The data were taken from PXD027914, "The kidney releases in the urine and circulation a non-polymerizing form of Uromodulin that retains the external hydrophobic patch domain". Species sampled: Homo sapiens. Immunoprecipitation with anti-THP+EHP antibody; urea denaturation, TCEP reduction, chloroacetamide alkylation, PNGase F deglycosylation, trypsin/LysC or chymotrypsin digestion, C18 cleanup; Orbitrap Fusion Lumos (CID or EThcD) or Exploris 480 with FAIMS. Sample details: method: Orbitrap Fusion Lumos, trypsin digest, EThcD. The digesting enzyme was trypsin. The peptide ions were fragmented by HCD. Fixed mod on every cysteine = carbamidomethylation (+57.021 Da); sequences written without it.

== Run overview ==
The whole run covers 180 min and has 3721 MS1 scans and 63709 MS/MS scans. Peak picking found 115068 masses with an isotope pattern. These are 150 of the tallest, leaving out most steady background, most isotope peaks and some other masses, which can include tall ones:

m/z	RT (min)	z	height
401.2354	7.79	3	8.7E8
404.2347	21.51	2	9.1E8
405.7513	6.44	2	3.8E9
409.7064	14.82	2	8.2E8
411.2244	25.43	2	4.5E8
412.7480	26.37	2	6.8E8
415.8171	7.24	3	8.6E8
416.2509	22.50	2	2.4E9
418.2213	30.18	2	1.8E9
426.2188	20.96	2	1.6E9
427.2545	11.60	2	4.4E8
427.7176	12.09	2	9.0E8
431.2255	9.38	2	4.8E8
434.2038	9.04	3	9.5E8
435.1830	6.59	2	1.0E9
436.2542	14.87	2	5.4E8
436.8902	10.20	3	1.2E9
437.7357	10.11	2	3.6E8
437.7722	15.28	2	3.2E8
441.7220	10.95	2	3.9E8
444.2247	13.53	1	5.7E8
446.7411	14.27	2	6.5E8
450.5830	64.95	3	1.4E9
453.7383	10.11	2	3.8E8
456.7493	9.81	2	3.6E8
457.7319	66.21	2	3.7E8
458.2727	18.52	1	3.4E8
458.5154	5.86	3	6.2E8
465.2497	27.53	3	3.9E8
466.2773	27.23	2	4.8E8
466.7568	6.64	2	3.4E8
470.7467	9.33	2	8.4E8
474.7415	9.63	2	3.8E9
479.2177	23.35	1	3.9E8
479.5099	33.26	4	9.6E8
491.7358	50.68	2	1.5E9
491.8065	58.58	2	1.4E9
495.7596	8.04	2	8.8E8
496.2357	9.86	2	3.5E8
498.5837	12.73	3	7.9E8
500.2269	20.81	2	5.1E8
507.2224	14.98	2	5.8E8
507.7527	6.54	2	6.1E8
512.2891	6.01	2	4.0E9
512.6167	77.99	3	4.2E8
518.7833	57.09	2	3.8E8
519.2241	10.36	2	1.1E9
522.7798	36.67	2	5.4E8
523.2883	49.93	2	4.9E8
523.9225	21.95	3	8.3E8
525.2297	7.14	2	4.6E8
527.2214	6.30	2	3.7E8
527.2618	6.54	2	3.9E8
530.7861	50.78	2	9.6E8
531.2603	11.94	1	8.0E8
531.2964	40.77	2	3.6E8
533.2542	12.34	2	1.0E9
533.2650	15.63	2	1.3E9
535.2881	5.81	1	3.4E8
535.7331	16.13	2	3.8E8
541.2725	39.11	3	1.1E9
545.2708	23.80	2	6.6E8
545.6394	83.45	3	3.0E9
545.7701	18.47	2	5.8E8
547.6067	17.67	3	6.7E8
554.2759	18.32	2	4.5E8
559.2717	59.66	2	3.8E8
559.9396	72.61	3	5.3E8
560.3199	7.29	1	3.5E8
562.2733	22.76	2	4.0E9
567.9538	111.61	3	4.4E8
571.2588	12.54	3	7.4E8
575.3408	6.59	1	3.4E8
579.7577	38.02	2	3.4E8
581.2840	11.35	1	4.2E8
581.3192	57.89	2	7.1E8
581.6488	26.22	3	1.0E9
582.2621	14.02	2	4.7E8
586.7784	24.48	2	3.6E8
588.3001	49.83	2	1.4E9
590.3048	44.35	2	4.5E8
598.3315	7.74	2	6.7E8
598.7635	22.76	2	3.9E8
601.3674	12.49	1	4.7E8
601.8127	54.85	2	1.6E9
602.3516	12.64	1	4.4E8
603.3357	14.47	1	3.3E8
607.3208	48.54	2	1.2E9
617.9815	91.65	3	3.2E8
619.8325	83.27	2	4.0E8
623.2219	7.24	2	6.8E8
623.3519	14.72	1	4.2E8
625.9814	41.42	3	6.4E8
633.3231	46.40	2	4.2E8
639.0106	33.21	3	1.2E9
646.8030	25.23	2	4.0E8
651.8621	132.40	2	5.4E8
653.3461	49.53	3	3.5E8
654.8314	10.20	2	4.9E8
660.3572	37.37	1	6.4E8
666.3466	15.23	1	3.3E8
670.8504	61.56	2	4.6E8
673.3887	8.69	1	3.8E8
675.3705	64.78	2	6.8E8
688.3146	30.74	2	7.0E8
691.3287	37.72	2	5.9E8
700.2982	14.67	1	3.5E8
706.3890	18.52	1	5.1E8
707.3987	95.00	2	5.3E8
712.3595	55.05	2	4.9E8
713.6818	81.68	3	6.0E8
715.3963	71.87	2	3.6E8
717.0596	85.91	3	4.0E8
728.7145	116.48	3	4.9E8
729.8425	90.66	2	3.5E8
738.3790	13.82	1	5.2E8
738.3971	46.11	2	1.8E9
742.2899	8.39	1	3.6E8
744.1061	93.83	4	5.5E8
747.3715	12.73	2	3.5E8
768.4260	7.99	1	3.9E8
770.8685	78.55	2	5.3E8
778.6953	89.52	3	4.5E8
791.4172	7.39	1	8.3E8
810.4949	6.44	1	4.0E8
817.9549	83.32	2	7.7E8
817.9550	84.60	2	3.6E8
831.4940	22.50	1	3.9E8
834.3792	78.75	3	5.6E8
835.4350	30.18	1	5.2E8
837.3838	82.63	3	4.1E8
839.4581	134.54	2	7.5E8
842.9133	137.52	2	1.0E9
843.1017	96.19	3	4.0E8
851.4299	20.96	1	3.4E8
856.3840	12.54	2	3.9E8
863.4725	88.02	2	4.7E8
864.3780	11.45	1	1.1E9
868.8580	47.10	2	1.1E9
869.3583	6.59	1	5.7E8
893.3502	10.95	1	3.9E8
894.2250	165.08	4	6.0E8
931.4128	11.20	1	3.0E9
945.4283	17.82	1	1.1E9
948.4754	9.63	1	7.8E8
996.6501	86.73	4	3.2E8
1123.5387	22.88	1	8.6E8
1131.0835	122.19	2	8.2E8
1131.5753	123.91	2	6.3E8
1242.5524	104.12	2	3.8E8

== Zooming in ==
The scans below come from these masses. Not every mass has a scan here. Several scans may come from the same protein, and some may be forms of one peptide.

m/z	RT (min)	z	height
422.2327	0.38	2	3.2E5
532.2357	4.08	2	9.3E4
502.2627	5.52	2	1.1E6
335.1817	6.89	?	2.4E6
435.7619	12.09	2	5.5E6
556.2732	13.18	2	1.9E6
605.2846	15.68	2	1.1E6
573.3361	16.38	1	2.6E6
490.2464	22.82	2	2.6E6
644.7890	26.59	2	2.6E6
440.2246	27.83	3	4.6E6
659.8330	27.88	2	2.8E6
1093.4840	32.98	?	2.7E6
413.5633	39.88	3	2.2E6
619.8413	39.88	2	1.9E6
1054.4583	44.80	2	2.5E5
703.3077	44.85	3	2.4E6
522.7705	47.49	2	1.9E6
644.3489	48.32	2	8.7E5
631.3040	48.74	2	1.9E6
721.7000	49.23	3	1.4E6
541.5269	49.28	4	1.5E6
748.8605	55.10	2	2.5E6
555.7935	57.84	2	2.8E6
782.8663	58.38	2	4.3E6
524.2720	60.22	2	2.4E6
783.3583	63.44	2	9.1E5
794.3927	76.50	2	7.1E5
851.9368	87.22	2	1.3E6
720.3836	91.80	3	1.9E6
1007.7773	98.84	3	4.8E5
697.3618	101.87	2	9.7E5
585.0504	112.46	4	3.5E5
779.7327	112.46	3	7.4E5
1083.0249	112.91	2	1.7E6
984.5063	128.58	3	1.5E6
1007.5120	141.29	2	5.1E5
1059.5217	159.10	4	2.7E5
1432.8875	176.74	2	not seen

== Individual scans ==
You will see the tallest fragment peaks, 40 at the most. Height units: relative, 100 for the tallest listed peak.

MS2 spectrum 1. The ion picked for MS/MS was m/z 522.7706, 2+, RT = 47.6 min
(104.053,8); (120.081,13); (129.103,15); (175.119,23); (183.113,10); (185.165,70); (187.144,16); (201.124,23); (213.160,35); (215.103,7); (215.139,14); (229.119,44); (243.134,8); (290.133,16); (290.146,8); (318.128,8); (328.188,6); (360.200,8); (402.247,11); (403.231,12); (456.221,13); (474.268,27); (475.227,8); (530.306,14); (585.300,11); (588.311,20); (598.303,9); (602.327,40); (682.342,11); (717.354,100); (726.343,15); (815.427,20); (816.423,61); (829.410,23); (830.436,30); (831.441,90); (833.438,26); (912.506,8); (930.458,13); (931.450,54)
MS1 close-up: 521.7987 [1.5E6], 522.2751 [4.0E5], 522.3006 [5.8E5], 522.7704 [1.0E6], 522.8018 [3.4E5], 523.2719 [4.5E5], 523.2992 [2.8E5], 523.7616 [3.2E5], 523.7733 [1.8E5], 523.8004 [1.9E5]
Marked peaks: y1 = 175.119 | a2 = 201.124 | internal-DV = 215.103 | b2 = 229.119 | y2 = 290.146 | b3 = 328.188 | y3 = 403.231 | y4 = 474.268 | y5-NH3 = 585.300 | y5 = 602.327 | y6 = 717.354 | y7 = 816.423 | y8 = 931.450
Possible identities:
1. LDVDQALN(deam)R (prob. 99%)
From: Sex hormone-binding globulin (SHBG, P04278)

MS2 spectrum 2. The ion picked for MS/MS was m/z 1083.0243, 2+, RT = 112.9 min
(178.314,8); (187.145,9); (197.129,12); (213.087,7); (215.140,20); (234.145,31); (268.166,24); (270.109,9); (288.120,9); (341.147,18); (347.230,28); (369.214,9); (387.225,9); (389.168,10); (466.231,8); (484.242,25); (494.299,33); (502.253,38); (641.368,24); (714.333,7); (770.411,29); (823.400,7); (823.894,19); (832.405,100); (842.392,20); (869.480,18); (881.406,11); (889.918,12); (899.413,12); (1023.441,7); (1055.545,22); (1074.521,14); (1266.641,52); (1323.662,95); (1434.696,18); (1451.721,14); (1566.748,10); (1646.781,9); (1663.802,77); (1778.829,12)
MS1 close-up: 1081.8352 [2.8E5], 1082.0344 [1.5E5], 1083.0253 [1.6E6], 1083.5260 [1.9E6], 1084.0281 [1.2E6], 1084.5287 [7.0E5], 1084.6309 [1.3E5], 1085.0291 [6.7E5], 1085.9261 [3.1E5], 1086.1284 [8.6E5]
Marked peaks: a2 = 187.145 | b2-H2O = 197.129 | internal-DP = 213.087 | b2 = 215.140 | y2 = 234.145 | b3-H2O = 268.166 | internal-ATD-H2O = 270.109 | internal-ATD = 288.120 | internal-PDQ = 341.147 | y3 = 347.230 | b4-H2O = 369.214 | b4 = 387.225 | internal-TATD = 389.168 | b5-H2O = 484.242 | y4 = 494.299 | b5 = 502.253 | y5 = 641.368 | b7 = 714.333 | y6 = 770.411 | y15-H2O²⁺ = 823.400 | y15-NH3²⁺ = 823.894 | y15²⁺ = 832.405 | b8 = 842.392 | y7 = 869.480 | b9-H2O = 881.406 | y16²⁺ = 889.918 | b9 = 899.413 | y9 = 1055.545 | prec-NH3²⁺ = 1074.521 | y11 = 1266.641 | y12 = 1323.662 | y13-NH3 = 1434.696 | y13 = 1451.721 | y14 = 1566.748 | y15-NH3 = 1646.781 | y15 = 1663.802 | y16 = 1778.829
Possible identities:
1. LTATDPDQGPNGEVEFFLSK (prob. 99%)
From: Protocadherin-12 (PCDH12, Q9NPG4)

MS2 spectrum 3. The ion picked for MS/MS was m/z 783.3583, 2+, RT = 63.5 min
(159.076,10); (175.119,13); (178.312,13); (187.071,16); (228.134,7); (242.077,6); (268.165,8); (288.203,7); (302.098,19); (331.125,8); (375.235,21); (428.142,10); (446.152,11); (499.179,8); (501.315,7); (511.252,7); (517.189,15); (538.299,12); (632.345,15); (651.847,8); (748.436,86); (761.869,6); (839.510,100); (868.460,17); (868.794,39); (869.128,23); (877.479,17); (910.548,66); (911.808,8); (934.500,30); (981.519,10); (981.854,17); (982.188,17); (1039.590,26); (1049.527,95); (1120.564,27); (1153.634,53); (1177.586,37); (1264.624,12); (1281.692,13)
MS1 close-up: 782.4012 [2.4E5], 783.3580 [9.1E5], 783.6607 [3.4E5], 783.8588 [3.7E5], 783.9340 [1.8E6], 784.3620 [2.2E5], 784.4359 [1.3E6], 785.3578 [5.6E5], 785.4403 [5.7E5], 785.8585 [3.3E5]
Marked peaks: a2 = 159.076 | y1 = 175.119 | b2 = 187.071 | y2 = 288.203 | b3 = 302.098 | internal-ADSG = 331.125 | y3 = 375.235 | b5-H2O = 428.142 | b5 = 446.152 | b6-H2O = 499.179 | b6 = 517.189 | y4 = 538.299 | y6 = 748.436 | y7 = 877.479 | y8 = 934.500 | y9 = 1049.527 | y10 = 1120.564 | y11 = 1177.586 | y12 = 1264.624
Possible identities:
1. DADSGAN(deam)GEPLYSIR (prob. 99%)
From: Protocadherin-12 (PCDH12, Q9NPG4)

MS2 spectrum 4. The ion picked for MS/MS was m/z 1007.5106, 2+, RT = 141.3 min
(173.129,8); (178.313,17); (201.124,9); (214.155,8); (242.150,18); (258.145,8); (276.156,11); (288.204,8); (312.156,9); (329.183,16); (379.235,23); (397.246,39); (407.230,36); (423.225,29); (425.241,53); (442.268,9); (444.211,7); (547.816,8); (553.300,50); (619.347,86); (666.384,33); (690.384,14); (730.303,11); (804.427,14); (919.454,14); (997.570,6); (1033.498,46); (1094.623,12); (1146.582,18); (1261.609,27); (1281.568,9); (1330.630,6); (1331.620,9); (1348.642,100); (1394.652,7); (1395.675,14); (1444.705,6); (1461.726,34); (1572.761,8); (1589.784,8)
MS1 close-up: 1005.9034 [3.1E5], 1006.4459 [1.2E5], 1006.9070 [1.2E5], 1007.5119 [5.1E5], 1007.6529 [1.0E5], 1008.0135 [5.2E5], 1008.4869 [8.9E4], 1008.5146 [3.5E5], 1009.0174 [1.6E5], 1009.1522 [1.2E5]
Marked peaks: internal-LS-CO = 173.129 | internal-LS = 201.124 | internal-IQ-CO = 214.155 | internal-IQ = 242.150 | y2-H2O = 258.145 | y2 = 276.156 | b3 = 312.156 | internal-SIQ = 329.183 | a4 = 397.246 | b4-H2O = 407.230 | y3 = 423.225 | b4 = 425.241 | internal-LSIQ = 442.268 | internal-QISD = 444.211 | b5 = 553.300 | y5 = 619.347 | b6 = 666.384 | y6 = 690.384 | y7 = 804.427 | y8 = 919.454 | y9 = 1033.498 | y10 = 1146.582 | y11 = 1261.609 | y12-H2O = 1330.630 | y12-NH3 = 1331.620 | y12 = 1348.642 | b13 = 1395.675 | y13-NH3 = 1444.705 | y13 = 1461.726 | y14-NH3 = 1572.761 | y14 = 1589.784
Possible identities:
1. (pyro)-QLSIQISDINDNAPVFEK (prob. 99%)
From: Protocadherin-12 (PCDH12, Q9NPG4)

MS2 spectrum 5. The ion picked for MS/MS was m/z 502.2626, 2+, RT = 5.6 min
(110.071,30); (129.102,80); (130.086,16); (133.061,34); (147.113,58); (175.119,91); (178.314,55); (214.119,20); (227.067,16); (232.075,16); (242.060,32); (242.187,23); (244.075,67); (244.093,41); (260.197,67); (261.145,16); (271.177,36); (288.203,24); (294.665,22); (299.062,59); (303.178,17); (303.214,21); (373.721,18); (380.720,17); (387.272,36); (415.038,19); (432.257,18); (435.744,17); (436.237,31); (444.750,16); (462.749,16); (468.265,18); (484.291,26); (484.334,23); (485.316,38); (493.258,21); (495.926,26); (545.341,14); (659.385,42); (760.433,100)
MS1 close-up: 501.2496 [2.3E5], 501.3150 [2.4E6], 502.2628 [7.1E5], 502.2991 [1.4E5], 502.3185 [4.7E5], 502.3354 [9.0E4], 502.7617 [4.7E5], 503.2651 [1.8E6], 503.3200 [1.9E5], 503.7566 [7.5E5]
Marked peaks: y1-H2O = 129.102 | y1-NH3 = 130.086 | y1 = 147.113 | b2-NH3 = 227.067 | b2 = 244.093 | y2 = 303.214 | y6²⁺ = 380.720 | y3 = 432.257 | y7-H2O²⁺ = 435.744 | y7-NH3²⁺ = 436.237 | y7²⁺ = 444.750 | prec-H2O²⁺ = 493.258 | y4 = 545.341 | y5 = 659.385 | y6 = 760.433
Possible identities:
1. N(deam)QTNLERK (prob. 95%)
From: Golgi membrane protein 1 (GOLM1, Q8NBJ4)

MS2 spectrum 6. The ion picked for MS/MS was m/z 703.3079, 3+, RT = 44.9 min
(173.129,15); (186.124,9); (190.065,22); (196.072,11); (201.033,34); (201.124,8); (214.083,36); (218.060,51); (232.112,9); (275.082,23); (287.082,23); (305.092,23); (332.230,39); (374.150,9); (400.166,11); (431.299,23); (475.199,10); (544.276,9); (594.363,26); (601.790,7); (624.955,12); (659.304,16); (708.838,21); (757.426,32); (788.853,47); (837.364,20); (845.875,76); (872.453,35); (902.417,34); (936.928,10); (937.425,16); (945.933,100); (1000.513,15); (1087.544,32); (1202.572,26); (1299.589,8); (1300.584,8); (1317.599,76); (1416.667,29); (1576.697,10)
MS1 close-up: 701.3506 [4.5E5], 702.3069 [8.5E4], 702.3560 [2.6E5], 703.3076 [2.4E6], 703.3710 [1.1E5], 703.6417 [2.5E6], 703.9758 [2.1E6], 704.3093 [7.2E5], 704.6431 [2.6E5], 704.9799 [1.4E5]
Marked peaks: internal-SL-CO = 173.129 | internal-GK = 186.124 | a2 = 190.065 | internal-SL = 201.124 | b2 = 218.060 | internal-NC = 275.082 | b3-H2O = 287.082 | b3 = 305.092 | y3 = 332.230 | internal-NCV = 374.150 | b4-H2O = 400.166 | y4 = 431.299 | internal-CSLN = 475.199 | y9²⁺ = 544.276 | y5 = 594.363 | y10²⁺ = 601.790 | y11²⁺ = 659.304 | y12²⁺ = 708.838 | y6 = 757.426 | y13²⁺ = 788.853 | y14-NH3²⁺ = 837.364 | y14²⁺ = 845.875 | y7 = 872.453 | y15²⁺ = 902.417 | y16-H2O²⁺ = 936.928 | y16-NH3²⁺ = 937.425 | y16²⁺ = 945.933 | y8 = 1000.513 | y9 = 1087.544 | y10 = 1202.572 | y11-H2O = 1299.589 | y11-NH3 = 1300.584 | y11 = 1317.599 | y12 = 1416.667 | y13 = 1576.697
Possible identities:
1. GCSLNCVDDSQDYYVGKK (prob. 99%)
From: Prostate stem cell antigen (PSCA, O43653)

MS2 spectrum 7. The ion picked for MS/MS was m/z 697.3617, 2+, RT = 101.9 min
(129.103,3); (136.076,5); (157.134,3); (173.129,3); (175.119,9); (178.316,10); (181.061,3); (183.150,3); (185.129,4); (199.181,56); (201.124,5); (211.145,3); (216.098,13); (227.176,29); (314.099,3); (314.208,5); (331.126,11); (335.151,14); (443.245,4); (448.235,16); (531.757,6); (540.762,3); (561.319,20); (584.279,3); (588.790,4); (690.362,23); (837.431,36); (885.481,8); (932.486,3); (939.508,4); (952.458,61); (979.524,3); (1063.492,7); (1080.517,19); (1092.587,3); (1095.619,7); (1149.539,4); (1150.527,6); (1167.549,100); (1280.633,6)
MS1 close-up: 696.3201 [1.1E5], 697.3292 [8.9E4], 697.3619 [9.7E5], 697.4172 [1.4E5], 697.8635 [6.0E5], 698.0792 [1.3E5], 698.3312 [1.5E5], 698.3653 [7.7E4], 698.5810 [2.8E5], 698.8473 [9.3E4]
Marked peaks: internal-LS-CO = 173.129 | y1 = 175.119 | a2 = 199.181 | internal-LS = 201.124 | internal-SQ = 216.098 | b2 = 227.176 | b3 = 314.208 | internal-SQD = 331.126 | y2 = 335.151 | y3 = 448.235 | y8-H2O²⁺ = 531.757 | y8²⁺ = 540.762 | y4 = 561.319 | y9²⁺ = 584.279 | y5 = 690.362 | y6 = 837.431 | y7 = 952.458 | y8-NH3 = 1063.492 | y8 = 1080.517 | y9-H2O = 1149.539 | y9-NH3 = 1150.527 | y9 = 1167.549 | y10 = 1280.633
Possible identities:
1. LLSQDFELLCR (prob. 99%)
From: Melanotransferrin (MELTF, P08582)

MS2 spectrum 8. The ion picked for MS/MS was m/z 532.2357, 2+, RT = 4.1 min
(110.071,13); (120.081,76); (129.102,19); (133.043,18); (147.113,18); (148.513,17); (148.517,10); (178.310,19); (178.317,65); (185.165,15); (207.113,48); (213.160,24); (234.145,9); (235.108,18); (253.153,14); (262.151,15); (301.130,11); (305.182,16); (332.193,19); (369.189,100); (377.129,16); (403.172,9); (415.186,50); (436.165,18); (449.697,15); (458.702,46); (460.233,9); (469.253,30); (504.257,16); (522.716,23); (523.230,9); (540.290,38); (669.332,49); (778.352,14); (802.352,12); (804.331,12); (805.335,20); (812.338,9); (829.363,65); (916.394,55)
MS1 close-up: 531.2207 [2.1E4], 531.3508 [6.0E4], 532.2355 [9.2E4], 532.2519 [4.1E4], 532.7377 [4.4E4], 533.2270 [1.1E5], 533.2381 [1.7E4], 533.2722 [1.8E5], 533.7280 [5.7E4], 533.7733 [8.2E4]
Marked peaks: imm H = 110.071 | imm F = 120.081 | y1-H2O = 129.102 | imm C(cam) = 133.043 | y1 = 147.113 | a2 = 207.113 | b2 = 235.108 | y3 = 332.193 | b3-H2O = 377.129 | y7²⁺ = 415.186 | y8-H2O²⁺ = 449.697 | y8²⁺ = 458.702 | y4 = 469.253 | prec-H2O²⁺ = 523.230 | y5 = 540.290 | y6 = 669.332 | y7-NH3 = 812.338 | y7 = 829.363 | y8 = 916.394
Possible identities:
1. FSCEAHNAK (prob. 99%)
From: Tyrosine-protein kinase receptor UFO (AXL, P30530)

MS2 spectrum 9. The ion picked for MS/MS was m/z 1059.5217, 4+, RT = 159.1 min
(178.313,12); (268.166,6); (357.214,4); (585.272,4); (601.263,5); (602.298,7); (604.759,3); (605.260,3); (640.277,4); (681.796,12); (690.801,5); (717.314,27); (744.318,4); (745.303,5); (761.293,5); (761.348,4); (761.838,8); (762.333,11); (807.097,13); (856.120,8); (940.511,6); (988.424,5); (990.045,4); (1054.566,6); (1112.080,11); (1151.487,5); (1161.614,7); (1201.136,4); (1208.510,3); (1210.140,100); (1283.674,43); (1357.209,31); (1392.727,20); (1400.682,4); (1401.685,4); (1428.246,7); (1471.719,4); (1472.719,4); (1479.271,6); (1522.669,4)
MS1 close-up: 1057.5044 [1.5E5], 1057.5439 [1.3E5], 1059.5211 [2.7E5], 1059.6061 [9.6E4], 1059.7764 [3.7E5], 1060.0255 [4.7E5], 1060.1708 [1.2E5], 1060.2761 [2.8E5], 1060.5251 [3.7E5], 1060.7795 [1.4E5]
Marked peaks: b3-H2O = 268.166 | b4 = 357.214 | b6-NH3 = 585.272 | b6 = 602.298 | b7-H2O = 744.318 | b7-NH3 = 745.303 | b7 = 762.333 | y21³⁺ = 807.097 | y22³⁺ = 856.120 | y16²⁺ = 940.511 | b9 = 988.424 | y17²⁺ = 990.045 | y18²⁺ = 1054.566 | y19²⁺ = 1112.080 | b10 = 1151.487 | y20²⁺ = 1161.614 | y21-H2O²⁺ = 1201.136 | b11 = 1208.510 | y21²⁺ = 1210.140 | y22²⁺ = 1283.674 | y23²⁺ = 1357.209 | y24²⁺ = 1392.727 | y25²⁺ = 1428.246 | b15 = 1522.669
Possible identities:
1. ATIANMCPEYGATAAFFPVDEVSITYLVQTGRDEEKLK (prob. 90%)
From: Cytoplasmic aconitate hydratase (ACO1, P21399)

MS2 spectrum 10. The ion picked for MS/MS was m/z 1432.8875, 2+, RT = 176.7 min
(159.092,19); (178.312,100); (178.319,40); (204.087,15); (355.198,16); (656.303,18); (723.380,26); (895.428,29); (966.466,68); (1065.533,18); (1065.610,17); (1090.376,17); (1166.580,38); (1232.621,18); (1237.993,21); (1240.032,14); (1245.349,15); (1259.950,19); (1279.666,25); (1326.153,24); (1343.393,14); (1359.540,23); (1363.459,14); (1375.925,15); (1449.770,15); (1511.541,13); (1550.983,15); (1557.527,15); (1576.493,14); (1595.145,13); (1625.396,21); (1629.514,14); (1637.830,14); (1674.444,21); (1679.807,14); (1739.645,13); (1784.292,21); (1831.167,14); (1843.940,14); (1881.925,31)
Marked peaks: none
Possible identities: no peptide assigned

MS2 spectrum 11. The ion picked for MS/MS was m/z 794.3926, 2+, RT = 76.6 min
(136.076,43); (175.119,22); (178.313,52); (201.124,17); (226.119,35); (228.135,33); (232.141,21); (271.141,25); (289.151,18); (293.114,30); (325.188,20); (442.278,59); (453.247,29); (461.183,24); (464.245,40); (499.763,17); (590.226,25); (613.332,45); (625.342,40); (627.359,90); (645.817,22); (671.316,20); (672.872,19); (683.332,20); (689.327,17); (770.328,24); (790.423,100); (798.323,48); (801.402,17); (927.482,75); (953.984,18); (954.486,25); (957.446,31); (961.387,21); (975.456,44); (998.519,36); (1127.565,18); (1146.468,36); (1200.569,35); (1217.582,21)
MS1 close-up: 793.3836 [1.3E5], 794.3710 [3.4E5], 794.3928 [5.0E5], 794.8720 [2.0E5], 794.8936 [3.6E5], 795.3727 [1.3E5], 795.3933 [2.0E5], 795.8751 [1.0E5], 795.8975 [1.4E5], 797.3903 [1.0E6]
Marked peaks: y3-H2O = 271.141 | y3 = 289.151 | y6 = 613.332 | b8-H2O = 671.316 | b8 = 689.327 | b11-H2O = 957.446 | b11 = 975.456 | b13 = 1200.569
Possible identities:
1. GFGGAGELGQTPQVQAA (prob. 90%)
From: Golgi membrane protein 1 (GOLM1, Q8NBJ4)

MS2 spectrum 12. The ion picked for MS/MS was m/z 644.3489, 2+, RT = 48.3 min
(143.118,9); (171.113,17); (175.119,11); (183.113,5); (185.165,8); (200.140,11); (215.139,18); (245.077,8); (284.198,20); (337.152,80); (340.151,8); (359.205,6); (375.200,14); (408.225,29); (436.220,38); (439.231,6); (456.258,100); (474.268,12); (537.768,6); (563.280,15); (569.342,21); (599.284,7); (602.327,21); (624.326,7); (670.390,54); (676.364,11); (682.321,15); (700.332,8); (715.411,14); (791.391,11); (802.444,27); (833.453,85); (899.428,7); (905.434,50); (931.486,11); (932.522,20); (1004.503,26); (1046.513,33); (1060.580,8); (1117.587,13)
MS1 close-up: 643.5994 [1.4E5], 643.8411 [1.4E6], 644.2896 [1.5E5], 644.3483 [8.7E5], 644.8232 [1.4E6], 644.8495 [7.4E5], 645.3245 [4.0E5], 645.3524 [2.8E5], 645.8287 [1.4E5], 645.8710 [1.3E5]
Marked peaks: a2 = 143.118 | b2 = 171.113 | y1 = 175.119 | b3 = 284.198 | y5 = 563.280 | y6 = 676.364 | y7 = 791.391 | y8 = 905.434 | y9 = 1004.503 | y10 = 1117.587
Possible identities:
1. AVLVNN(deam)ITTGER (prob. 95%)
From: Golgi membrane protein 1 (GOLM1, Q8NBJ4)
Further peaks fit a co-eluting peptide: EPQVYTLPPSR, 2+, precursor 643.84. Ions: y3 = 359.205 | y4 = 456.258 | y5 = 569.342 | y6 = 670.390 | y7 = 833.453 | y8 = 932.522 | y9 = 1060.580

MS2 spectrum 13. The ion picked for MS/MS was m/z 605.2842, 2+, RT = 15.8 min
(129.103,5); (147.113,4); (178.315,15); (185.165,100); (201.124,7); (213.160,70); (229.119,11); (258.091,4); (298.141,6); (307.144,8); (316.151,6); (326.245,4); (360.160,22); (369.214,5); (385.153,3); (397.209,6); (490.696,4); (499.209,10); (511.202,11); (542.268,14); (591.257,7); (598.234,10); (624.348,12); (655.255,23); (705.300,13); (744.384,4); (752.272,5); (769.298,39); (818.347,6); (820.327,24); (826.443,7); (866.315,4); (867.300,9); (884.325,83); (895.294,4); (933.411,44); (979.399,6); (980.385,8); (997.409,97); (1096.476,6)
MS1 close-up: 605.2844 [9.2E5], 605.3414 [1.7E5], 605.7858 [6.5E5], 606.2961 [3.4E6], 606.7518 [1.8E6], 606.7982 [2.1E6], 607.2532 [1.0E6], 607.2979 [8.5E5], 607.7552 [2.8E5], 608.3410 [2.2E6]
Marked peaks: y1-H2O = 129.103 | y1 = 147.113 | a2 = 185.165 | internal-ID-CO = 201.124 | b2 = 213.160 | internal-ID = 229.119 | y2 = 307.144 | b3 = 326.245 | y7²⁺ = 385.153 | y9-NH3²⁺ = 490.696 | y9²⁺ = 499.209 | y4 = 511.202 | y6-CH4SO = 591.257 | y5 = 598.234 | y6 = 655.255 | y7-CH4SO = 705.300 | y7-NH3 = 752.272 | y7 = 769.298 | y8-CH4SO = 820.327 | y8-H2O = 866.315 | y8-NH3 = 867.300 | y8 = 884.325 | y9-CH4SO = 933.411 | y9-H2O = 979.399 | y9-NH3 = 980.385 | y9 = 997.409 | y10 = 1096.476
Possible identities:
1. LVIDNGSGM(ox)CK (prob. 99%)
From: Actin, cytoplasmic 2 (ACTG1, P63261) (or a close relative)

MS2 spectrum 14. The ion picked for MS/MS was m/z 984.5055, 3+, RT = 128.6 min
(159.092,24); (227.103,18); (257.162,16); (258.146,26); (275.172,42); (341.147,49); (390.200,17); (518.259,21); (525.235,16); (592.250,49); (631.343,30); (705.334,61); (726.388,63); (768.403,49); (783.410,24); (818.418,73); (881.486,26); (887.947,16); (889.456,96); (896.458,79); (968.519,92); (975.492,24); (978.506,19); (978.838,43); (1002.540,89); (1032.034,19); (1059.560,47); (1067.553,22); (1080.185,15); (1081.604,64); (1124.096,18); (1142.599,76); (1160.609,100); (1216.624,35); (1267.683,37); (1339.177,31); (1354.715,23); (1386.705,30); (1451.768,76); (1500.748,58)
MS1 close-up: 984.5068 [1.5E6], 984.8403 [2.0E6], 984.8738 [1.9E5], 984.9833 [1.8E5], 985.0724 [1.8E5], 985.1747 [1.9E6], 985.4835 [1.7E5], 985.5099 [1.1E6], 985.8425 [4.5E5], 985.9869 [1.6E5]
Marked peaks: imm W = 159.092 | internal-PE = 227.103 | y2-H2O = 257.162 | y2-NH3 = 258.146 | y2 = 275.172 | internal-PEN = 341.147 | y3 = 390.200 | y4 = 518.259 | internal-PENPS = 525.235 | b7 = 592.250 | y5 = 631.343 | b8 = 705.334 | y12²⁺ = 726.388 | y6 = 768.403 | y13²⁺ = 783.410 | b9 = 818.418 | y7 = 881.486 | y15-NH3²⁺ = 887.947 | b10 = 889.456 | y15²⁺ = 896.458 | y8 = 968.519 | y17²⁺ = 975.492 | prec-H2O³⁺ = 978.506 | prec-NH3³⁺ = 978.838 | b11 = 1002.540 | y18²⁺ = 1032.034 | b12 = 1059.560 | y19²⁺ = 1067.553 | y9 = 1081.604 | y20²⁺ = 1124.096 | b13-H2O = 1142.599 | b13 = 1160.609 | y10 = 1267.683 | b26²⁺ = 1339.177 | y11 = 1354.715 | b15 = 1386.705 | y12 = 1451.768 | b16 = 1500.748
Possible identities:
1. (pyro)-QAAGSGHLLALGTPENPSWLSLHLQDQK (prob. 99%)
From: Sex hormone-binding globulin (SHBG, P04278)

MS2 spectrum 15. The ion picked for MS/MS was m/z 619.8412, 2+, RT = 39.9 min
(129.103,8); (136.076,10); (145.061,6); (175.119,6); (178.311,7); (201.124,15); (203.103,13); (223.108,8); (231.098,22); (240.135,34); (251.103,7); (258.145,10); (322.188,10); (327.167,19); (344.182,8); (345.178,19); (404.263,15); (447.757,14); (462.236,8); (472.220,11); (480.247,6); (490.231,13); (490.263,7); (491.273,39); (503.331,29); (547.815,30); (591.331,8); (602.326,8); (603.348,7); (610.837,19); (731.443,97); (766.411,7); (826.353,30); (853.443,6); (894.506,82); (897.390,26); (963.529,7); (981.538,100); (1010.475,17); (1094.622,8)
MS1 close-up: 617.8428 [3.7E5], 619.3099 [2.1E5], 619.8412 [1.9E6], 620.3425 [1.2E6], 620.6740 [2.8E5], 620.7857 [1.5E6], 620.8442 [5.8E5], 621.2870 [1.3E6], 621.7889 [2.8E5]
Marked peaks: y1-H2O = 129.103 | imm Y = 136.076 | b2 = 145.061 | internal-SL = 201.124 | internal-SY-CO = 223.108 | b3-H2O = 240.135 | internal-SY = 251.103 | b3 = 258.145 | b4-H2O = 327.167 | b4 = 345.178 | y3 = 404.263 | y7²⁺ = 447.757 | b5-H2O = 490.231 | y8²⁺ = 491.273 | y4 = 503.331 | y9²⁺ = 547.815 | y10²⁺ = 591.331 | prec-H2O²⁺ = 610.837 | y6 = 731.443 | y7 = 894.506 | y8-H2O = 963.529 | y8 = 981.538 | y9 = 1094.622
Possible identities:
1. GSLSYLN(deam)VTRK (prob. 98%)
From: Cathepsin D (CTSD, P07339)

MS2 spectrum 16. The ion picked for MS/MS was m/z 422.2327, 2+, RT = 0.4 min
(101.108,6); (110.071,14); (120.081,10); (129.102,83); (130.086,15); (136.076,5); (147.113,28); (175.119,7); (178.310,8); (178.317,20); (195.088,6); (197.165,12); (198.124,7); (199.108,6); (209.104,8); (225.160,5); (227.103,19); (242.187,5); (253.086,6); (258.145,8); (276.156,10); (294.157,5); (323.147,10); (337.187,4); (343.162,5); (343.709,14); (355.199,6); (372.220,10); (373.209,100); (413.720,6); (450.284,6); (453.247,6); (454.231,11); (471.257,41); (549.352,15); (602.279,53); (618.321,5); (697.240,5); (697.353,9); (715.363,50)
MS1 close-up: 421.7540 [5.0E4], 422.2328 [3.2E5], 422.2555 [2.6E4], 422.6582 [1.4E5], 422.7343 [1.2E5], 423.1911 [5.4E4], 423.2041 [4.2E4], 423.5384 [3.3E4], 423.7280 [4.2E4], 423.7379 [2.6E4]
Marked peaks: a1 = 101.108 | y1-H2O = 129.102 | y1-NH3 = 130.086 | y1 = 147.113 | internal-PE-CO = 199.108 | b2-NH3 = 225.160 | internal-PE = 227.103 | b2 = 242.187 | y2-H2O = 258.145 | y2 = 276.156 | internal-LGGD = 343.162 | y3-H2O = 355.199 | y3 = 373.209 | prec-NH3²⁺ = 413.720 | b5-H2O = 453.247 | b5-NH3 = 454.231 | b5 = 471.257 | y6 = 602.279 | b7 = 697.353 | y7 = 715.363
Possible identities:
1. KLGGDPEK (prob. 99%)
From: Cytoplasmic aconitate hydratase (ACO1, P21399)

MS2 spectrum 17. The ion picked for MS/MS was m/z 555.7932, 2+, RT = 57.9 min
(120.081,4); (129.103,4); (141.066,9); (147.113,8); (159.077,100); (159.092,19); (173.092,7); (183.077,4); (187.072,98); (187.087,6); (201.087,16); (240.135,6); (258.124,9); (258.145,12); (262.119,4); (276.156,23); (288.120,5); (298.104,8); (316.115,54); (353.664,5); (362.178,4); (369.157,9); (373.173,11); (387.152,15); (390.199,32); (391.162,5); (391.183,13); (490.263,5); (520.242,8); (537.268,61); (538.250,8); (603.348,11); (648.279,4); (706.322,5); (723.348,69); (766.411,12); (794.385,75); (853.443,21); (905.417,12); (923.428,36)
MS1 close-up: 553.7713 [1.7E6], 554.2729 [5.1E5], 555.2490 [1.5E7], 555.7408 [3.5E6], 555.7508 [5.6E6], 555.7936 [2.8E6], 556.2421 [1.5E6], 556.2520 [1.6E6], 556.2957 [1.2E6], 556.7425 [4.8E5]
Against scan 15, this peptide measures about 128.10 Da lighter. The peaks in common include scan 15's b3. Moved by the same mass: that scan's y6 to 603.348 (y5 here), y7 to 766.411 (y6 here), y8 to 853.443 (y7 here).
Marked peaks: b3-H2O = 240.135 | b3 = 258.145 | y4 = 490.263 | y5 = 603.348 | y6 = 766.411 | y7 = 853.443
Possible identities:
1. GSLSYLN(deam)VTR (prob. 80%)
From: Cathepsin D (CTSD, P07339), if the peptide is right

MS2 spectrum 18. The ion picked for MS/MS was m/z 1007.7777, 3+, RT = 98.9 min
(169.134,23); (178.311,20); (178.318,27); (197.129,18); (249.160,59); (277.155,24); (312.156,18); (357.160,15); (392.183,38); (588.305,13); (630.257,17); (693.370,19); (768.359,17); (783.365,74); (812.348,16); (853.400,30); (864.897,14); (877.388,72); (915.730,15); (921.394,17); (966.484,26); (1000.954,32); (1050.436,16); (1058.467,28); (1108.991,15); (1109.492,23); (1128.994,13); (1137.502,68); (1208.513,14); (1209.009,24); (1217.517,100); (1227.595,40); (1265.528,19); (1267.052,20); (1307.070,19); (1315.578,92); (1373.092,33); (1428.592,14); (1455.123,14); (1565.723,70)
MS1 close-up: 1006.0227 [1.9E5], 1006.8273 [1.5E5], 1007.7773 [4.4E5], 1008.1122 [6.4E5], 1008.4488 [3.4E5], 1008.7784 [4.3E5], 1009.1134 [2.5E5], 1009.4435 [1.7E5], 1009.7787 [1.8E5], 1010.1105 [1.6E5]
Marked peaks: internal-PV-CO = 169.134 | internal-PV = 197.129 | a2 = 249.160 | b2 = 277.155 | internal-DPV = 312.156 | internal-PVC = 357.160 | b3 = 392.183 | b5 = 588.305 | internal-PVCGTD = 630.257 | y5 = 693.370 | y12²⁺ = 783.365 | y6 = 853.400 | y13²⁺ = 864.897 | y22³⁺ = 877.388 | y23³⁺ = 915.730 | y7 = 966.484 | y16²⁺ = 1000.954 | y17²⁺ = 1058.467 | y18²⁺ = 1108.991 | y18²⁺ 13C = 1109.492 | y19-NH3²⁺ = 1128.994 | y19²⁺ = 1137.502 | y20-H2O²⁺ = 1208.513 | y20-NH3²⁺ = 1209.009 | y20²⁺ = 1217.517 | y21²⁺ = 1267.052 | y22-NH3²⁺ = 1307.070 | y22²⁺ = 1315.578 | y23²⁺ = 1373.092 | y12 = 1565.723
Possible identities:
1. IYDPVCGTDGNTYPNECVLCFENRK (prob. 99%)
From: Serine protease inhibitor Kazal-type 1 (SPINK1, P00995)

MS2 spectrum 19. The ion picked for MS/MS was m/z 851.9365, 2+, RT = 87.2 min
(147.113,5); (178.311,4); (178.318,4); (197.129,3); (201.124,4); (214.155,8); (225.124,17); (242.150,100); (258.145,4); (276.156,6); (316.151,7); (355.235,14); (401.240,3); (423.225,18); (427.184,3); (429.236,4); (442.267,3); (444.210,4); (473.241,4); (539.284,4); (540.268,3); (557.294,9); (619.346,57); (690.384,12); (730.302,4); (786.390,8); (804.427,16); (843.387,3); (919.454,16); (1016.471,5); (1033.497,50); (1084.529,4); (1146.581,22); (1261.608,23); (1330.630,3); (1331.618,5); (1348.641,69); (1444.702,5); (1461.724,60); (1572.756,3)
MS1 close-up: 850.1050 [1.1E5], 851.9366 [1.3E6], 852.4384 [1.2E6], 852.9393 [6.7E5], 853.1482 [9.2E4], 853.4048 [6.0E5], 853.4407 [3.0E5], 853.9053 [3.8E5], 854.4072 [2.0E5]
Against scan 4, this peptide measures about 311.15 Da lighter. Shared peaks include scan 4's y6, y7, y8, y9, y10, y11, y12 and y13. Moved by the same mass: that scan's b5 to 242.150 (b2 here), b6 to 355.235 (b3 here), b13 to 1084.529 (b10 here).
Marked peaks: y1 = 147.113 | internal-PV = 197.129 | internal-IS = 201.124 | a2 = 214.155 | b2-NH3 = 225.124 | b2 = 242.150 | y2-H2O = 258.145 | y2 = 276.156 | internal-ISD = 316.151 | b3 = 355.235 | y3 = 423.225 | internal-ISDI = 429.236 | b4 = 442.267 | internal-QISD = 444.210 | internal-PVFE = 473.241 | b5-H2O = 539.284 | b5-NH3 = 540.268 | b5 = 557.294 | y5 = 619.346 | y6 = 690.384 | y14-H2O²⁺ = 786.390 | y7 = 804.427 | y8 = 919.454 | y9-NH3 = 1016.471 | y9 = 1033.497 | b10 = 1084.529 | y10 = 1146.581 | y11 = 1261.608 | y12-H2O = 1330.630 | y12-NH3 = 1331.618 | y12 = 1348.641 | y13-NH3 = 1444.702 | y13 = 1461.724 | y14-NH3 = 1572.756
Possible identities:
1. IQISDINDNAPVFEK (prob. 99%)
From: Protocadherin-12 (PCDH12, Q9NPG4)

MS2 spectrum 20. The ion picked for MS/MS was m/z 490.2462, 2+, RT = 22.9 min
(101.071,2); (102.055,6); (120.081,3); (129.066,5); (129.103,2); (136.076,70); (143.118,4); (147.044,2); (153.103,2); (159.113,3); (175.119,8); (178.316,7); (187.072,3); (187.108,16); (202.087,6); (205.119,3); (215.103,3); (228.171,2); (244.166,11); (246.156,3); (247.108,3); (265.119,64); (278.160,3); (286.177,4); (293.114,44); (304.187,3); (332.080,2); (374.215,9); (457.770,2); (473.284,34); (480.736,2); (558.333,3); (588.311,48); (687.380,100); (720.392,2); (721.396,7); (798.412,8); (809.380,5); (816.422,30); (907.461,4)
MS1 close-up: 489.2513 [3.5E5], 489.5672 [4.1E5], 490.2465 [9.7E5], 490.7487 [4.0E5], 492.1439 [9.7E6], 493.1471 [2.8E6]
Marked peaks: imm Q = 101.071 | imm E = 102.055 | imm Y = 136.076 | y1 = 175.119 | internal-VD-CO = 187.108 | internal-VD = 215.103 | y2 = 246.156 | a2 = 265.119 | b2 = 293.114 | y3 = 374.215 | y4 = 473.284 | y5 = 588.311 | y6 = 687.380 | y7-H2O = 798.412 | y7 = 816.422
Possible identities:
1. YEVDVQAR (prob. 99%)
From: Protocadherin-12 (PCDH12, Q9NPG4)

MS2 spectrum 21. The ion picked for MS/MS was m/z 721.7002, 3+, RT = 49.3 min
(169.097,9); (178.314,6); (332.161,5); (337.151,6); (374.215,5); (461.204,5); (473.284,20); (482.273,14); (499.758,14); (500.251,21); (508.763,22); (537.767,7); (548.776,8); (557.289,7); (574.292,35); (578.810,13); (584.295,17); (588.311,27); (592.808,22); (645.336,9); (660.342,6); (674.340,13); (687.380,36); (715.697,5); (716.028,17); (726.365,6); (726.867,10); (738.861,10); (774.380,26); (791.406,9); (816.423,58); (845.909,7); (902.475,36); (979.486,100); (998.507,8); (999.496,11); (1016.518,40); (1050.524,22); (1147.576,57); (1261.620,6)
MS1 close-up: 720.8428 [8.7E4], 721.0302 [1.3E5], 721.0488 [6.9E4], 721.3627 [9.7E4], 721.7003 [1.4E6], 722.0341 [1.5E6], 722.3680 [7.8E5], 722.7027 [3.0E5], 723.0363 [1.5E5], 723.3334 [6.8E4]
Against scan 20, this peptide measures about 1183.60 Da heavier. Shared peaks include scan 20's y3, y4, y5, y6 and y7.
Marked peaks: internal-PA = 169.097 | internal-PAY = 332.161 | y3 = 374.215 | internal-PAYE = 461.204 | y4 = 473.284 | b4 = 482.273 | b8-H2O²⁺ = 499.758 | b8-NH3²⁺ = 500.251 | b8²⁺ = 508.763 | b9-NH3²⁺ = 548.776 | b9²⁺ = 557.289 | y10²⁺ = 574.292 | b10-NH3²⁺ = 584.295 | y5 = 588.311 | b10²⁺ = 592.808 | b5 = 645.336 | b11²⁺ = 674.340 | y6 = 687.380 | prec-H2O³⁺ = 715.697 | prec-NH3³⁺ = 716.028 | b12²⁺ = 738.861 | b6 = 774.380 | y7 = 816.423 | b14²⁺ = 845.909 | b7 = 902.475 | y8 = 979.486 | b8-H2O = 998.507 | b8-NH3 = 999.496 | b8 = 1016.518 | y9 = 1050.524 | y10 = 1147.576 | y11 = 1261.620
Possible identities:
1. RPLDYEKNPAYEVDVQAR (prob. 99%)
From: Protocadherin-12 (PCDH12, Q9NPG4)

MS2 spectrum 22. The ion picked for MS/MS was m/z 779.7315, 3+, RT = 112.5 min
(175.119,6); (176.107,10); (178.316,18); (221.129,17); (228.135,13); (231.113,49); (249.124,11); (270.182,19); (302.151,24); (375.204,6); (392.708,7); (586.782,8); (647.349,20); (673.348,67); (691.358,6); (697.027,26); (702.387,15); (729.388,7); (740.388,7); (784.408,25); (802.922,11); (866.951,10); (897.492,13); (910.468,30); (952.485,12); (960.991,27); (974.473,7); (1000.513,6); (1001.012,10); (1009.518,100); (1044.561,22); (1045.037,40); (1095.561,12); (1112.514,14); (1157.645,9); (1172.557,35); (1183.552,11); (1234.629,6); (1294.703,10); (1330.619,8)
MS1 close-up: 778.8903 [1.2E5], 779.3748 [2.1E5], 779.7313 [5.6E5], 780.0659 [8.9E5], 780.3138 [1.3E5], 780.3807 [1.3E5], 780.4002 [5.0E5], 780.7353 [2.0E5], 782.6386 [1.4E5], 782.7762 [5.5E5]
Marked peaks: y1 = 175.119 | a2 = 221.129 | b2-H2O = 231.113 | b2 = 249.124 | b3-H2O = 302.151 | y7²⁺ = 392.708 | y6 = 647.349 | y17³⁺ = 673.348 | y18³⁺ = 697.027 | y12²⁺ = 729.388 | y7 = 784.408 | y13²⁺ = 802.922 | y14²⁺ = 866.951 | y8 = 897.492 | y15²⁺ = 910.468 | y16-NH3²⁺ = 952.485 | y16²⁺ = 960.991 | y17-H2O²⁺ = 1000.513 | y17-NH3²⁺ = 1001.012 | y17²⁺ = 1009.518 | y9 = 1044.561 | y18²⁺ = 1045.037 | y19²⁺ = 1095.561 | y10 = 1157.645 | y11 = 1294.703
Possible identities:
1. FTAPTSQFYHLFLHGNSLTR (prob. 99%)
From: SLIT and NTRK-like protein 1 (SLITRK1, Q96PX8)

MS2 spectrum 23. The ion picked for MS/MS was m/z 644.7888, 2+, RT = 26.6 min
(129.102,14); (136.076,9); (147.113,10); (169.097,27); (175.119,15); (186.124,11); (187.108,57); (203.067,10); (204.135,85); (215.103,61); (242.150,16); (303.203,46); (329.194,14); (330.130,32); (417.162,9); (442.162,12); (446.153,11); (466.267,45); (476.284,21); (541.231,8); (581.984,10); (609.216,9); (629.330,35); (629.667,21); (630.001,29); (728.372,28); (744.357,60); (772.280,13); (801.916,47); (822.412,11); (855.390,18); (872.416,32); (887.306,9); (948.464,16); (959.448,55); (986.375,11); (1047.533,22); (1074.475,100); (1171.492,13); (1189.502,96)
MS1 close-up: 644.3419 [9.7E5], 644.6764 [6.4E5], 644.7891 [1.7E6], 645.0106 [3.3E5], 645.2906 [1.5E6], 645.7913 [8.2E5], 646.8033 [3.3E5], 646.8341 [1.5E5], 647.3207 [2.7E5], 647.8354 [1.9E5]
Marked peaks: y1-H2O = 129.102 | imm Y = 136.076 | y1 = 147.113 | y2-H2O = 186.124 | a2 = 187.108 | internal-DS = 203.067 | y2 = 204.135 | b2 = 215.103 | y3 = 303.203 | b3 = 330.130 | b4 = 417.162 | internal-DYY = 442.162 | internal-DDSQ = 446.153 | y4 = 466.267 | internal-DYYV = 541.231 | y5 = 629.330 | y6 = 744.357 | y7-NH3 = 855.390 | y7 = 872.416 | y8 = 959.448 | b8 = 986.375 | y9 = 1074.475 | y10-H2O = 1171.492 | y10 = 1189.502
Possible identities:
1. VDDSQDYYVGK (prob. 99%)
From: Prostate stem cell antigen (PSCA, O43653)

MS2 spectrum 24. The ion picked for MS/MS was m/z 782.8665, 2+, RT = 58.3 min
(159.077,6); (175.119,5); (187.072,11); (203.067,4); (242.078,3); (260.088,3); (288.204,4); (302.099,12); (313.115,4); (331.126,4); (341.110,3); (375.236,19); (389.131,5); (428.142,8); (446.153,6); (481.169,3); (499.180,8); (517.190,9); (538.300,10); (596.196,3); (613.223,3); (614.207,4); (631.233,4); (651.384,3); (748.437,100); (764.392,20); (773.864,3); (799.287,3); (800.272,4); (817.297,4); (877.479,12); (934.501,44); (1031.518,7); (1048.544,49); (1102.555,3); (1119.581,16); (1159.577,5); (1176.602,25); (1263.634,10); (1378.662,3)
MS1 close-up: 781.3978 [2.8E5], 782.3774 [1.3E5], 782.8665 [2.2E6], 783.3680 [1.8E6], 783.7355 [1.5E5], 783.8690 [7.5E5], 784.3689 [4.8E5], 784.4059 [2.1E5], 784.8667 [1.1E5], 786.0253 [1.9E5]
Against scan 3, this peptide measures about 0.98 Da lighter. Recurring here: scan 3's b6, y1, y2, y3, y4, y6, y7 and y8. Moved by the same mass: scan 3's y9 to 1048.544, y10 to 1119.581, y11 to 1176.602, y12 to 1263.634.
Marked peaks: a2 = 159.077 | y1 = 175.119 | b2 = 187.072 | internal-DS = 203.067 | internal-DSG-H2O = 242.078 | internal-DSG = 260.088 | y2 = 288.204 | b3 = 302.099 | internal-ADSG = 331.126 | y3 = 375.236 | b4 = 389.131 | b5-H2O = 428.142 | b5 = 446.153 | b6-H2O = 499.180 | b6 = 517.190 | y4 = 538.300 | b7-H2O = 613.223 | b7-NH3 = 614.207 | b7 = 631.233 | y5 = 651.384 | y6 = 748.437 | prec-H2O²⁺ = 773.864 | b9-H2O = 799.287 | b9-NH3 = 800.272 | b9 = 817.297 | y7 = 877.479 | y8 = 934.501 | y9-NH3 = 1031.518 | y9 = 1048.544 | y10-NH3 = 1102.555 | y10 = 1119.581 | y11-NH3 = 1159.577 | y11 = 1176.602 | y12 = 1263.634 | y13 = 1378.662
Possible identities:
1. DADSGANGEPLYSIR (prob. 99%)
From: Protocadherin-12 (PCDH12, Q9NPG4)

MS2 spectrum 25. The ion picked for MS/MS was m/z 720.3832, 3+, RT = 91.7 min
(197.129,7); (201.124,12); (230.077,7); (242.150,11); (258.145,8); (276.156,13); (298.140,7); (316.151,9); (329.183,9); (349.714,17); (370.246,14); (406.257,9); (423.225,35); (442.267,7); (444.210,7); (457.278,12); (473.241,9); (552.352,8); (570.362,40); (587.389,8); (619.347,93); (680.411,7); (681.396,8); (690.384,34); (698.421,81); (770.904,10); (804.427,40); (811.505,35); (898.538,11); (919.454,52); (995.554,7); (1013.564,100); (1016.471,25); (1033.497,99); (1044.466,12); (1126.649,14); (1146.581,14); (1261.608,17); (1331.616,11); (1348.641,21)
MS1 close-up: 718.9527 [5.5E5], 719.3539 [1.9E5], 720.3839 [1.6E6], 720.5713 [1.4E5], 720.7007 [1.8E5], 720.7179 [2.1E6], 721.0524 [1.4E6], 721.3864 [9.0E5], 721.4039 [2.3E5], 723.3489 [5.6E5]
Compared with scan 19, the neutral mass is about 456.27 Da heavier. The peaks in common include scan 19's y5, y6, y7, y8, y9, y10, y11 and y12. Shifted by that mass: scan 19's b2 to 698.421 (b6 here), b3 to 811.505 (b7 here), b4 to 898.538 (b8 here), b5 to 1013.564 (b9 here).
Marked peaks: internal-PV = 197.129 | internal-LS = 201.124 | internal-ND = 230.077 | internal-QL = 242.150 | y2-H2O = 258.145 | y2 = 276.156 | internal-ISD-H2O = 298.140 | internal-ISD = 316.151 | internal-QLS = 329.183 | b6²⁺ = 349.714 | b3 = 370.246 | b7²⁺ = 406.257 | y3 = 423.225 | internal-QLSI = 442.267 | internal-QISD = 444.210 | b4 = 457.278 | internal-PVFE = 473.241 | b5-H2O = 552.352 | b5 = 570.362 | y5 = 619.347 | b6-H2O = 680.411 | b6-NH3 = 681.396 | y6 = 690.384 | b6 = 698.421 | b14²⁺ = 770.904 | y7 = 804.427 | b7 = 811.505 | b8 = 898.538 | y8 = 919.454 | b9-H2O = 995.554 | b9 = 1013.564 | y9-NH3 = 1016.471 | y9 = 1033.497 | b10 = 1126.649 | y10 = 1146.581 | y11 = 1261.608 | y12-NH3 = 1331.616 | y12 = 1348.641
Possible identities:
1. KQLSIQISDINDNAPVFEK (prob. 99%)
From: Protocadherin-12 (PCDH12, Q9NPG4)

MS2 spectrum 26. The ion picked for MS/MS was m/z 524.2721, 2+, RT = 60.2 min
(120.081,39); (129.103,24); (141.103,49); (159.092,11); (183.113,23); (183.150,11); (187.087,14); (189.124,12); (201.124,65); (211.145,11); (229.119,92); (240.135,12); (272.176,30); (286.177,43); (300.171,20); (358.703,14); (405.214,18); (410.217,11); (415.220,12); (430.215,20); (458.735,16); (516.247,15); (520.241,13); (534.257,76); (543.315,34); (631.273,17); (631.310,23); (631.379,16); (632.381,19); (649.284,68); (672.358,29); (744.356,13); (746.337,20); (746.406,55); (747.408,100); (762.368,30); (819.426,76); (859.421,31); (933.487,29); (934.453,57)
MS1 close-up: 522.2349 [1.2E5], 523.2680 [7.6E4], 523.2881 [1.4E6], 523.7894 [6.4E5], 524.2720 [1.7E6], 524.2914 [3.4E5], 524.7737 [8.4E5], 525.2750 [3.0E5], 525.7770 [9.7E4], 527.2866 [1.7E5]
Marked peaks: imm F = 120.081 | internal-PL-CO = 183.150 | y2 = 189.124 | a2 = 201.124 | internal-PL = 211.145 | b2 = 229.119 | y3 = 286.177 | internal-FEK = 405.214 | y7²⁺ = 410.217 | y4 = 415.220 | b7²⁺ = 430.215 | internal-DFEK = 520.241 | internal-FEKE = 534.257 | y5 = 543.315 | y6 = 672.358 | b6-H2O = 744.356 | b6 = 762.368 | y7 = 819.426 | b7 = 859.421 | y8 = 934.453
Possible identities:
1. IDFEKEPLG (prob. 99%)
From: Cytoplasmic aconitate hydratase (ACO1, P21399)

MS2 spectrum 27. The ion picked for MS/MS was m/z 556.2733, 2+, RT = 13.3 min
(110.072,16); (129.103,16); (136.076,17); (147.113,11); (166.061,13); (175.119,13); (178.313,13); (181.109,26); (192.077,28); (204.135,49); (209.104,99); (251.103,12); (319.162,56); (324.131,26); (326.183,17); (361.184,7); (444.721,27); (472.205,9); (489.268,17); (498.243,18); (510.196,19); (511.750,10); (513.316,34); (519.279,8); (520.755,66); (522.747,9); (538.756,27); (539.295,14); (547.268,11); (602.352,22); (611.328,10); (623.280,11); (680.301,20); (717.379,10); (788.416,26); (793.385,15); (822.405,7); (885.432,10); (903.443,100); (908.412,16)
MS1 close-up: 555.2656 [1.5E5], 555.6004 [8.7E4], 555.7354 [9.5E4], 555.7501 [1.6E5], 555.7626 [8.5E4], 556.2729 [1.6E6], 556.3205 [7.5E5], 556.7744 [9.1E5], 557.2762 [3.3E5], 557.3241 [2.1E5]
Marked peaks: imm H = 110.072 | y1-H2O = 129.103 | y1 = 147.113 | a2 = 181.109 | y2 = 204.135 | b2 = 209.104 | y3 = 319.162 | b3 = 324.131 | y5 = 489.268 | b5 = 510.196 | y10-H2O²⁺ = 511.750 | y10²⁺ = 520.755 | prec-H2O²⁺ = 547.268 | y6 = 602.352 | b6 = 623.280 | b7 = 680.301 | y7 = 717.379 | y8 = 788.416 | b8 = 793.385 | y9-H2O = 885.432 | y9 = 903.443 | b9 = 908.412
Possible identities:
1. AHDADLGIN(deam)GK (prob. 99%)
From: Protocadherin-12 (PCDH12, Q9NPG4)

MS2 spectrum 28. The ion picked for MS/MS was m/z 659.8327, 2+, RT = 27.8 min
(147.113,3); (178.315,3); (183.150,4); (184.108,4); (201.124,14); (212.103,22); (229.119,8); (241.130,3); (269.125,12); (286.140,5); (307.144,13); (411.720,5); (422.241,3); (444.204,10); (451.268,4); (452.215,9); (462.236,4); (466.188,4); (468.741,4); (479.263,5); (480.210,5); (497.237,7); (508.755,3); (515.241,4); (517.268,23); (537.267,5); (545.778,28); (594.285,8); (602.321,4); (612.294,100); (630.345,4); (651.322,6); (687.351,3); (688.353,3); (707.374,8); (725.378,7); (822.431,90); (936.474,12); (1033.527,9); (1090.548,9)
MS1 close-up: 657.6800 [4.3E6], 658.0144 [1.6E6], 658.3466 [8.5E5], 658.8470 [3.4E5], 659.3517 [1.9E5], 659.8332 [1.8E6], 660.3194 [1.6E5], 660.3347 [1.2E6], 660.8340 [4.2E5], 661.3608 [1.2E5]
Marked peaks: y1 = 147.113 | internal-PN-CO = 184.108 | a2 = 201.124 | internal-PN = 212.103 | b2 = 229.119 | internal-GPN = 269.125 | b3 = 286.140 | y2 = 307.144 | y7²⁺ = 411.720 | internal-PNPI = 422.241 | y3 = 444.204 | internal-PAHC = 466.188 | y8²⁺ = 468.741 | b5-NH3 = 480.210 | b5 = 497.237 | y9-NH3²⁺ = 508.755 | y4 = 515.241 | y9²⁺ = 517.268 | y10-NH3²⁺ = 537.267 | y10²⁺ = 545.778 | b6 = 594.285 | y11²⁺ = 602.321 | y5 = 612.294 | prec-NH3²⁺ = 651.322 | b7 = 707.374 | y6 = 725.378 | y7 = 822.431 | y8 = 936.474 | y9 = 1033.527 | y10 = 1090.548
Possible identities:
1. DLGPNPIPAHCK (prob. 99%)
From: Protocadherin-12 (PCDH12, Q9NPG4) (or a close relative)

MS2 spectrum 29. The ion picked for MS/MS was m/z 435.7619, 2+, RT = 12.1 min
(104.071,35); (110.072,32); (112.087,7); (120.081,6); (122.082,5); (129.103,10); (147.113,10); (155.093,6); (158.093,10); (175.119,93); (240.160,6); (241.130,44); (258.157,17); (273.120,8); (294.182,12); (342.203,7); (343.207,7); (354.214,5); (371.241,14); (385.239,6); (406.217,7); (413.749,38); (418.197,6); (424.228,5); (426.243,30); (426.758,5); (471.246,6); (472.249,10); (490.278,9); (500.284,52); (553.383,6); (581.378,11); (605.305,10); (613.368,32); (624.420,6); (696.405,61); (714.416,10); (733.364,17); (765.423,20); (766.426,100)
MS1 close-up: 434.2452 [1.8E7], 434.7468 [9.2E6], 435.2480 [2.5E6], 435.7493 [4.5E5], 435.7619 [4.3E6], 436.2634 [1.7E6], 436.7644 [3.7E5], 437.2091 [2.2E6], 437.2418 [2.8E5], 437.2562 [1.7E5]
Marked peaks: imm R-NH3 = 112.087 | y1-NH3 = 158.093 | y1 = 175.119 | b2-NH3 = 241.130 | b2 = 258.157 | y2-NH3 = 273.120 | b3-NH3 = 354.214 | b3 = 371.241 | y6²⁺ = 385.239 | prec-H2O²⁺ = 426.758 | y4 = 500.284 | a5 = 553.383 | b5 = 581.378 | y5 = 613.368 | b6 = 696.405
Possible identities:
1. TRIPLDR (prob. 99%)
From: Protocadherin-12 (PCDH12, Q9NPG4)

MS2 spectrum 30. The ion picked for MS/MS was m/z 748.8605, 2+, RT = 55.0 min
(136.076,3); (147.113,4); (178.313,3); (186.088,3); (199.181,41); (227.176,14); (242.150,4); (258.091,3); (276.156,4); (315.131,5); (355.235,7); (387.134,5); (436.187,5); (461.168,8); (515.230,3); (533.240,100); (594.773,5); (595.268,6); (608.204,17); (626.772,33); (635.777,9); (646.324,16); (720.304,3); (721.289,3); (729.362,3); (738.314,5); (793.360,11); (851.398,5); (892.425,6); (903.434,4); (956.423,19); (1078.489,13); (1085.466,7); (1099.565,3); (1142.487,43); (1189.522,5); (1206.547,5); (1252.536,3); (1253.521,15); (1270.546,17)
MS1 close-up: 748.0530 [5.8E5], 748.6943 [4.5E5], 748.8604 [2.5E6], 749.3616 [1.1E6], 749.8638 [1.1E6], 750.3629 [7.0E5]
Marked peaks: imm Y = 136.076 | y1 = 147.113 | internal-QG = 186.088 | a2 = 199.181 | b2 = 227.176 | internal-IQ = 242.150 | internal-PC = 258.091 | y2 = 276.156 | internal-QGE = 315.131 | b3 = 355.235 | internal-PCE = 387.134 | y3 = 436.187 | y4-H2O = 515.230 | y4 = 533.240 | y10-H2O²⁺ = 626.772 | y10²⁺ = 635.777 | y5 = 646.324 | y6-CH4SO = 729.362 | y6 = 793.360 | b7 = 851.398 | y7-CH4SO = 892.425 | y7 = 956.423 | y9-CH4SO = 1078.489 | y8 = 1085.466 | y9 = 1142.487 | y10-CH4SO = 1206.547 | y10-H2O = 1252.536 | y10-NH3 = 1253.521 | y10 = 1270.546
Possible identities:
1. LIQGEYM(ox)IPCEK (prob. 99%)
From: Cathepsin D (CTSD, P07339)

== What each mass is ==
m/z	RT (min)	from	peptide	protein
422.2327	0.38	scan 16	KLGGDPEK	ACO1
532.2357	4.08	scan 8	FSCEAHNAK	AXL
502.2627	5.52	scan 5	N(deam)QTNLERK	GOLM1
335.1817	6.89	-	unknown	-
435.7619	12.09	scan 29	TRIPLDR	PCDH12
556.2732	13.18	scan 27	AHDADLGIN(deam)GK	PCDH12
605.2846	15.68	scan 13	LVIDNGSGM(ox)CK	ACTG1 (or a close relative)
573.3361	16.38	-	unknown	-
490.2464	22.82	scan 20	YEVDVQAR	PCDH12
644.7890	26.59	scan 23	VDDSQDYYVGK	PSCA
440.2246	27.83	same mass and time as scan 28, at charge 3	DLGPNPIPAHCK	PCDH12 (or a close relative)
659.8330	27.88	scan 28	DLGPNPIPAHCK	PCDH12 (or a close relative)
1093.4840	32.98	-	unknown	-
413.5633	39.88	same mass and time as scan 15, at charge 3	GSLSYLN(deam)VTRK	CTSD
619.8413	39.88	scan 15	GSLSYLN(deam)VTRK	CTSD
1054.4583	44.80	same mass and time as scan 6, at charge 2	GCSLNCVDDSQDYYVGKK	PSCA
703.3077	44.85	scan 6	GCSLNCVDDSQDYYVGKK	PSCA
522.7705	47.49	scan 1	LDVDQALN(deam)R	SHBG
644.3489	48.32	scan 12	AVLVNN(deam)ITTGER	GOLM1
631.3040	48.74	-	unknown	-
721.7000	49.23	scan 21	RPLDYEKNPAYEVDVQAR	PCDH12
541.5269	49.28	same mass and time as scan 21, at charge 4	RPLDYEKNPAYEVDVQAR	PCDH12
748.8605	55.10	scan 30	LIQGEYM(ox)IPCEK	CTSD
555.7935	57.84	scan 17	GSLSYLN(deam)VTR (uncertain)	CTSD, if the peptide is right
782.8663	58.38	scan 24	DADSGANGEPLYSIR	PCDH12
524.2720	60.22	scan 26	IDFEKEPLG	ACO1
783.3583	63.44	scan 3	DADSGAN(deam)GEPLYSIR	PCDH12
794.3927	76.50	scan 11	GFGGAGELGQTPQVQAA	GOLM1
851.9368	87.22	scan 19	IQISDINDNAPVFEK	PCDH12
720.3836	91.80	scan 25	KQLSIQISDINDNAPVFEK	PCDH12
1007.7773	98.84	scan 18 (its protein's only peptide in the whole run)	IYDPVCGTDGNTYPNECVLCFENRK	SPINK1 (rests on one peptide)
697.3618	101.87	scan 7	LLSQDFELLCR	MELTF
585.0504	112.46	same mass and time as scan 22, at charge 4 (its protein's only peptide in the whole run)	FTAPTSQFYHLFLHGNSLTR	SLITRK1 (rests on one peptide)
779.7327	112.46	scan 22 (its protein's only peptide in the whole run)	FTAPTSQFYHLFLHGNSLTR	SLITRK1 (rests on one peptide)
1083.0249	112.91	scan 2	LTATDPDQGPNGEVEFFLSK	PCDH12
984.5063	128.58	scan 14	(pyro)-QAAGSGHLLALGTPENPSWLSLHLQDQK	SHBG
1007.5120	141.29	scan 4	(pyro)-QLSIQISDINDNAPVFEK	PCDH12
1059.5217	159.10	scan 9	ATIANMCPEYGATAAFFPVDEVSITYLVQTGRDEEKLK	ACO1
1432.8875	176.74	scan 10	unknown	-

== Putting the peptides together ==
- Scans 1 and 14: 2 peptides of Sex hormone-binding globulin (SHBG, P04278). These scans cover residues 258-285 and 373-381 of its 402 residues.
- Scans 2, 3, 4, 19, 20, 21, 24, 25, 27, 28 and 29: 10 peptides of Protocadherin-12 (PCDH12, Q9NPG4). These scans cover residues 152-158, 266-285, 308-337, 444-462, 484-494 and 625-639 of its 1184 residues. 1 of the peptides could also come from a close relative.
- Scans 5, 11 and 12: 3 peptides of Golgi membrane protein 1 (GOLM1, Q8NBJ4). These scans cover residues 104-115, 144-151 and 289-305 of its 401 residues.
- Scans 6 and 23: 2 peptides of Prostate stem cell antigen (PSCA, O43653). These scans cover residues 56-73 of its 114 residues.
- Scans 9, 16 and 26: 3 peptides of Cytoplasmic aconitate hydratase (ACO1, P21399). These scans cover residues 106-113, 294-331 and 568-576 of its 889 residues.
- Scans 15 and 30: 2 peptides of Cathepsin D (CTSD, P07339). These scans cover residues 257-267 and 320-331 of its 412 residues. Scan 17 may belong here too.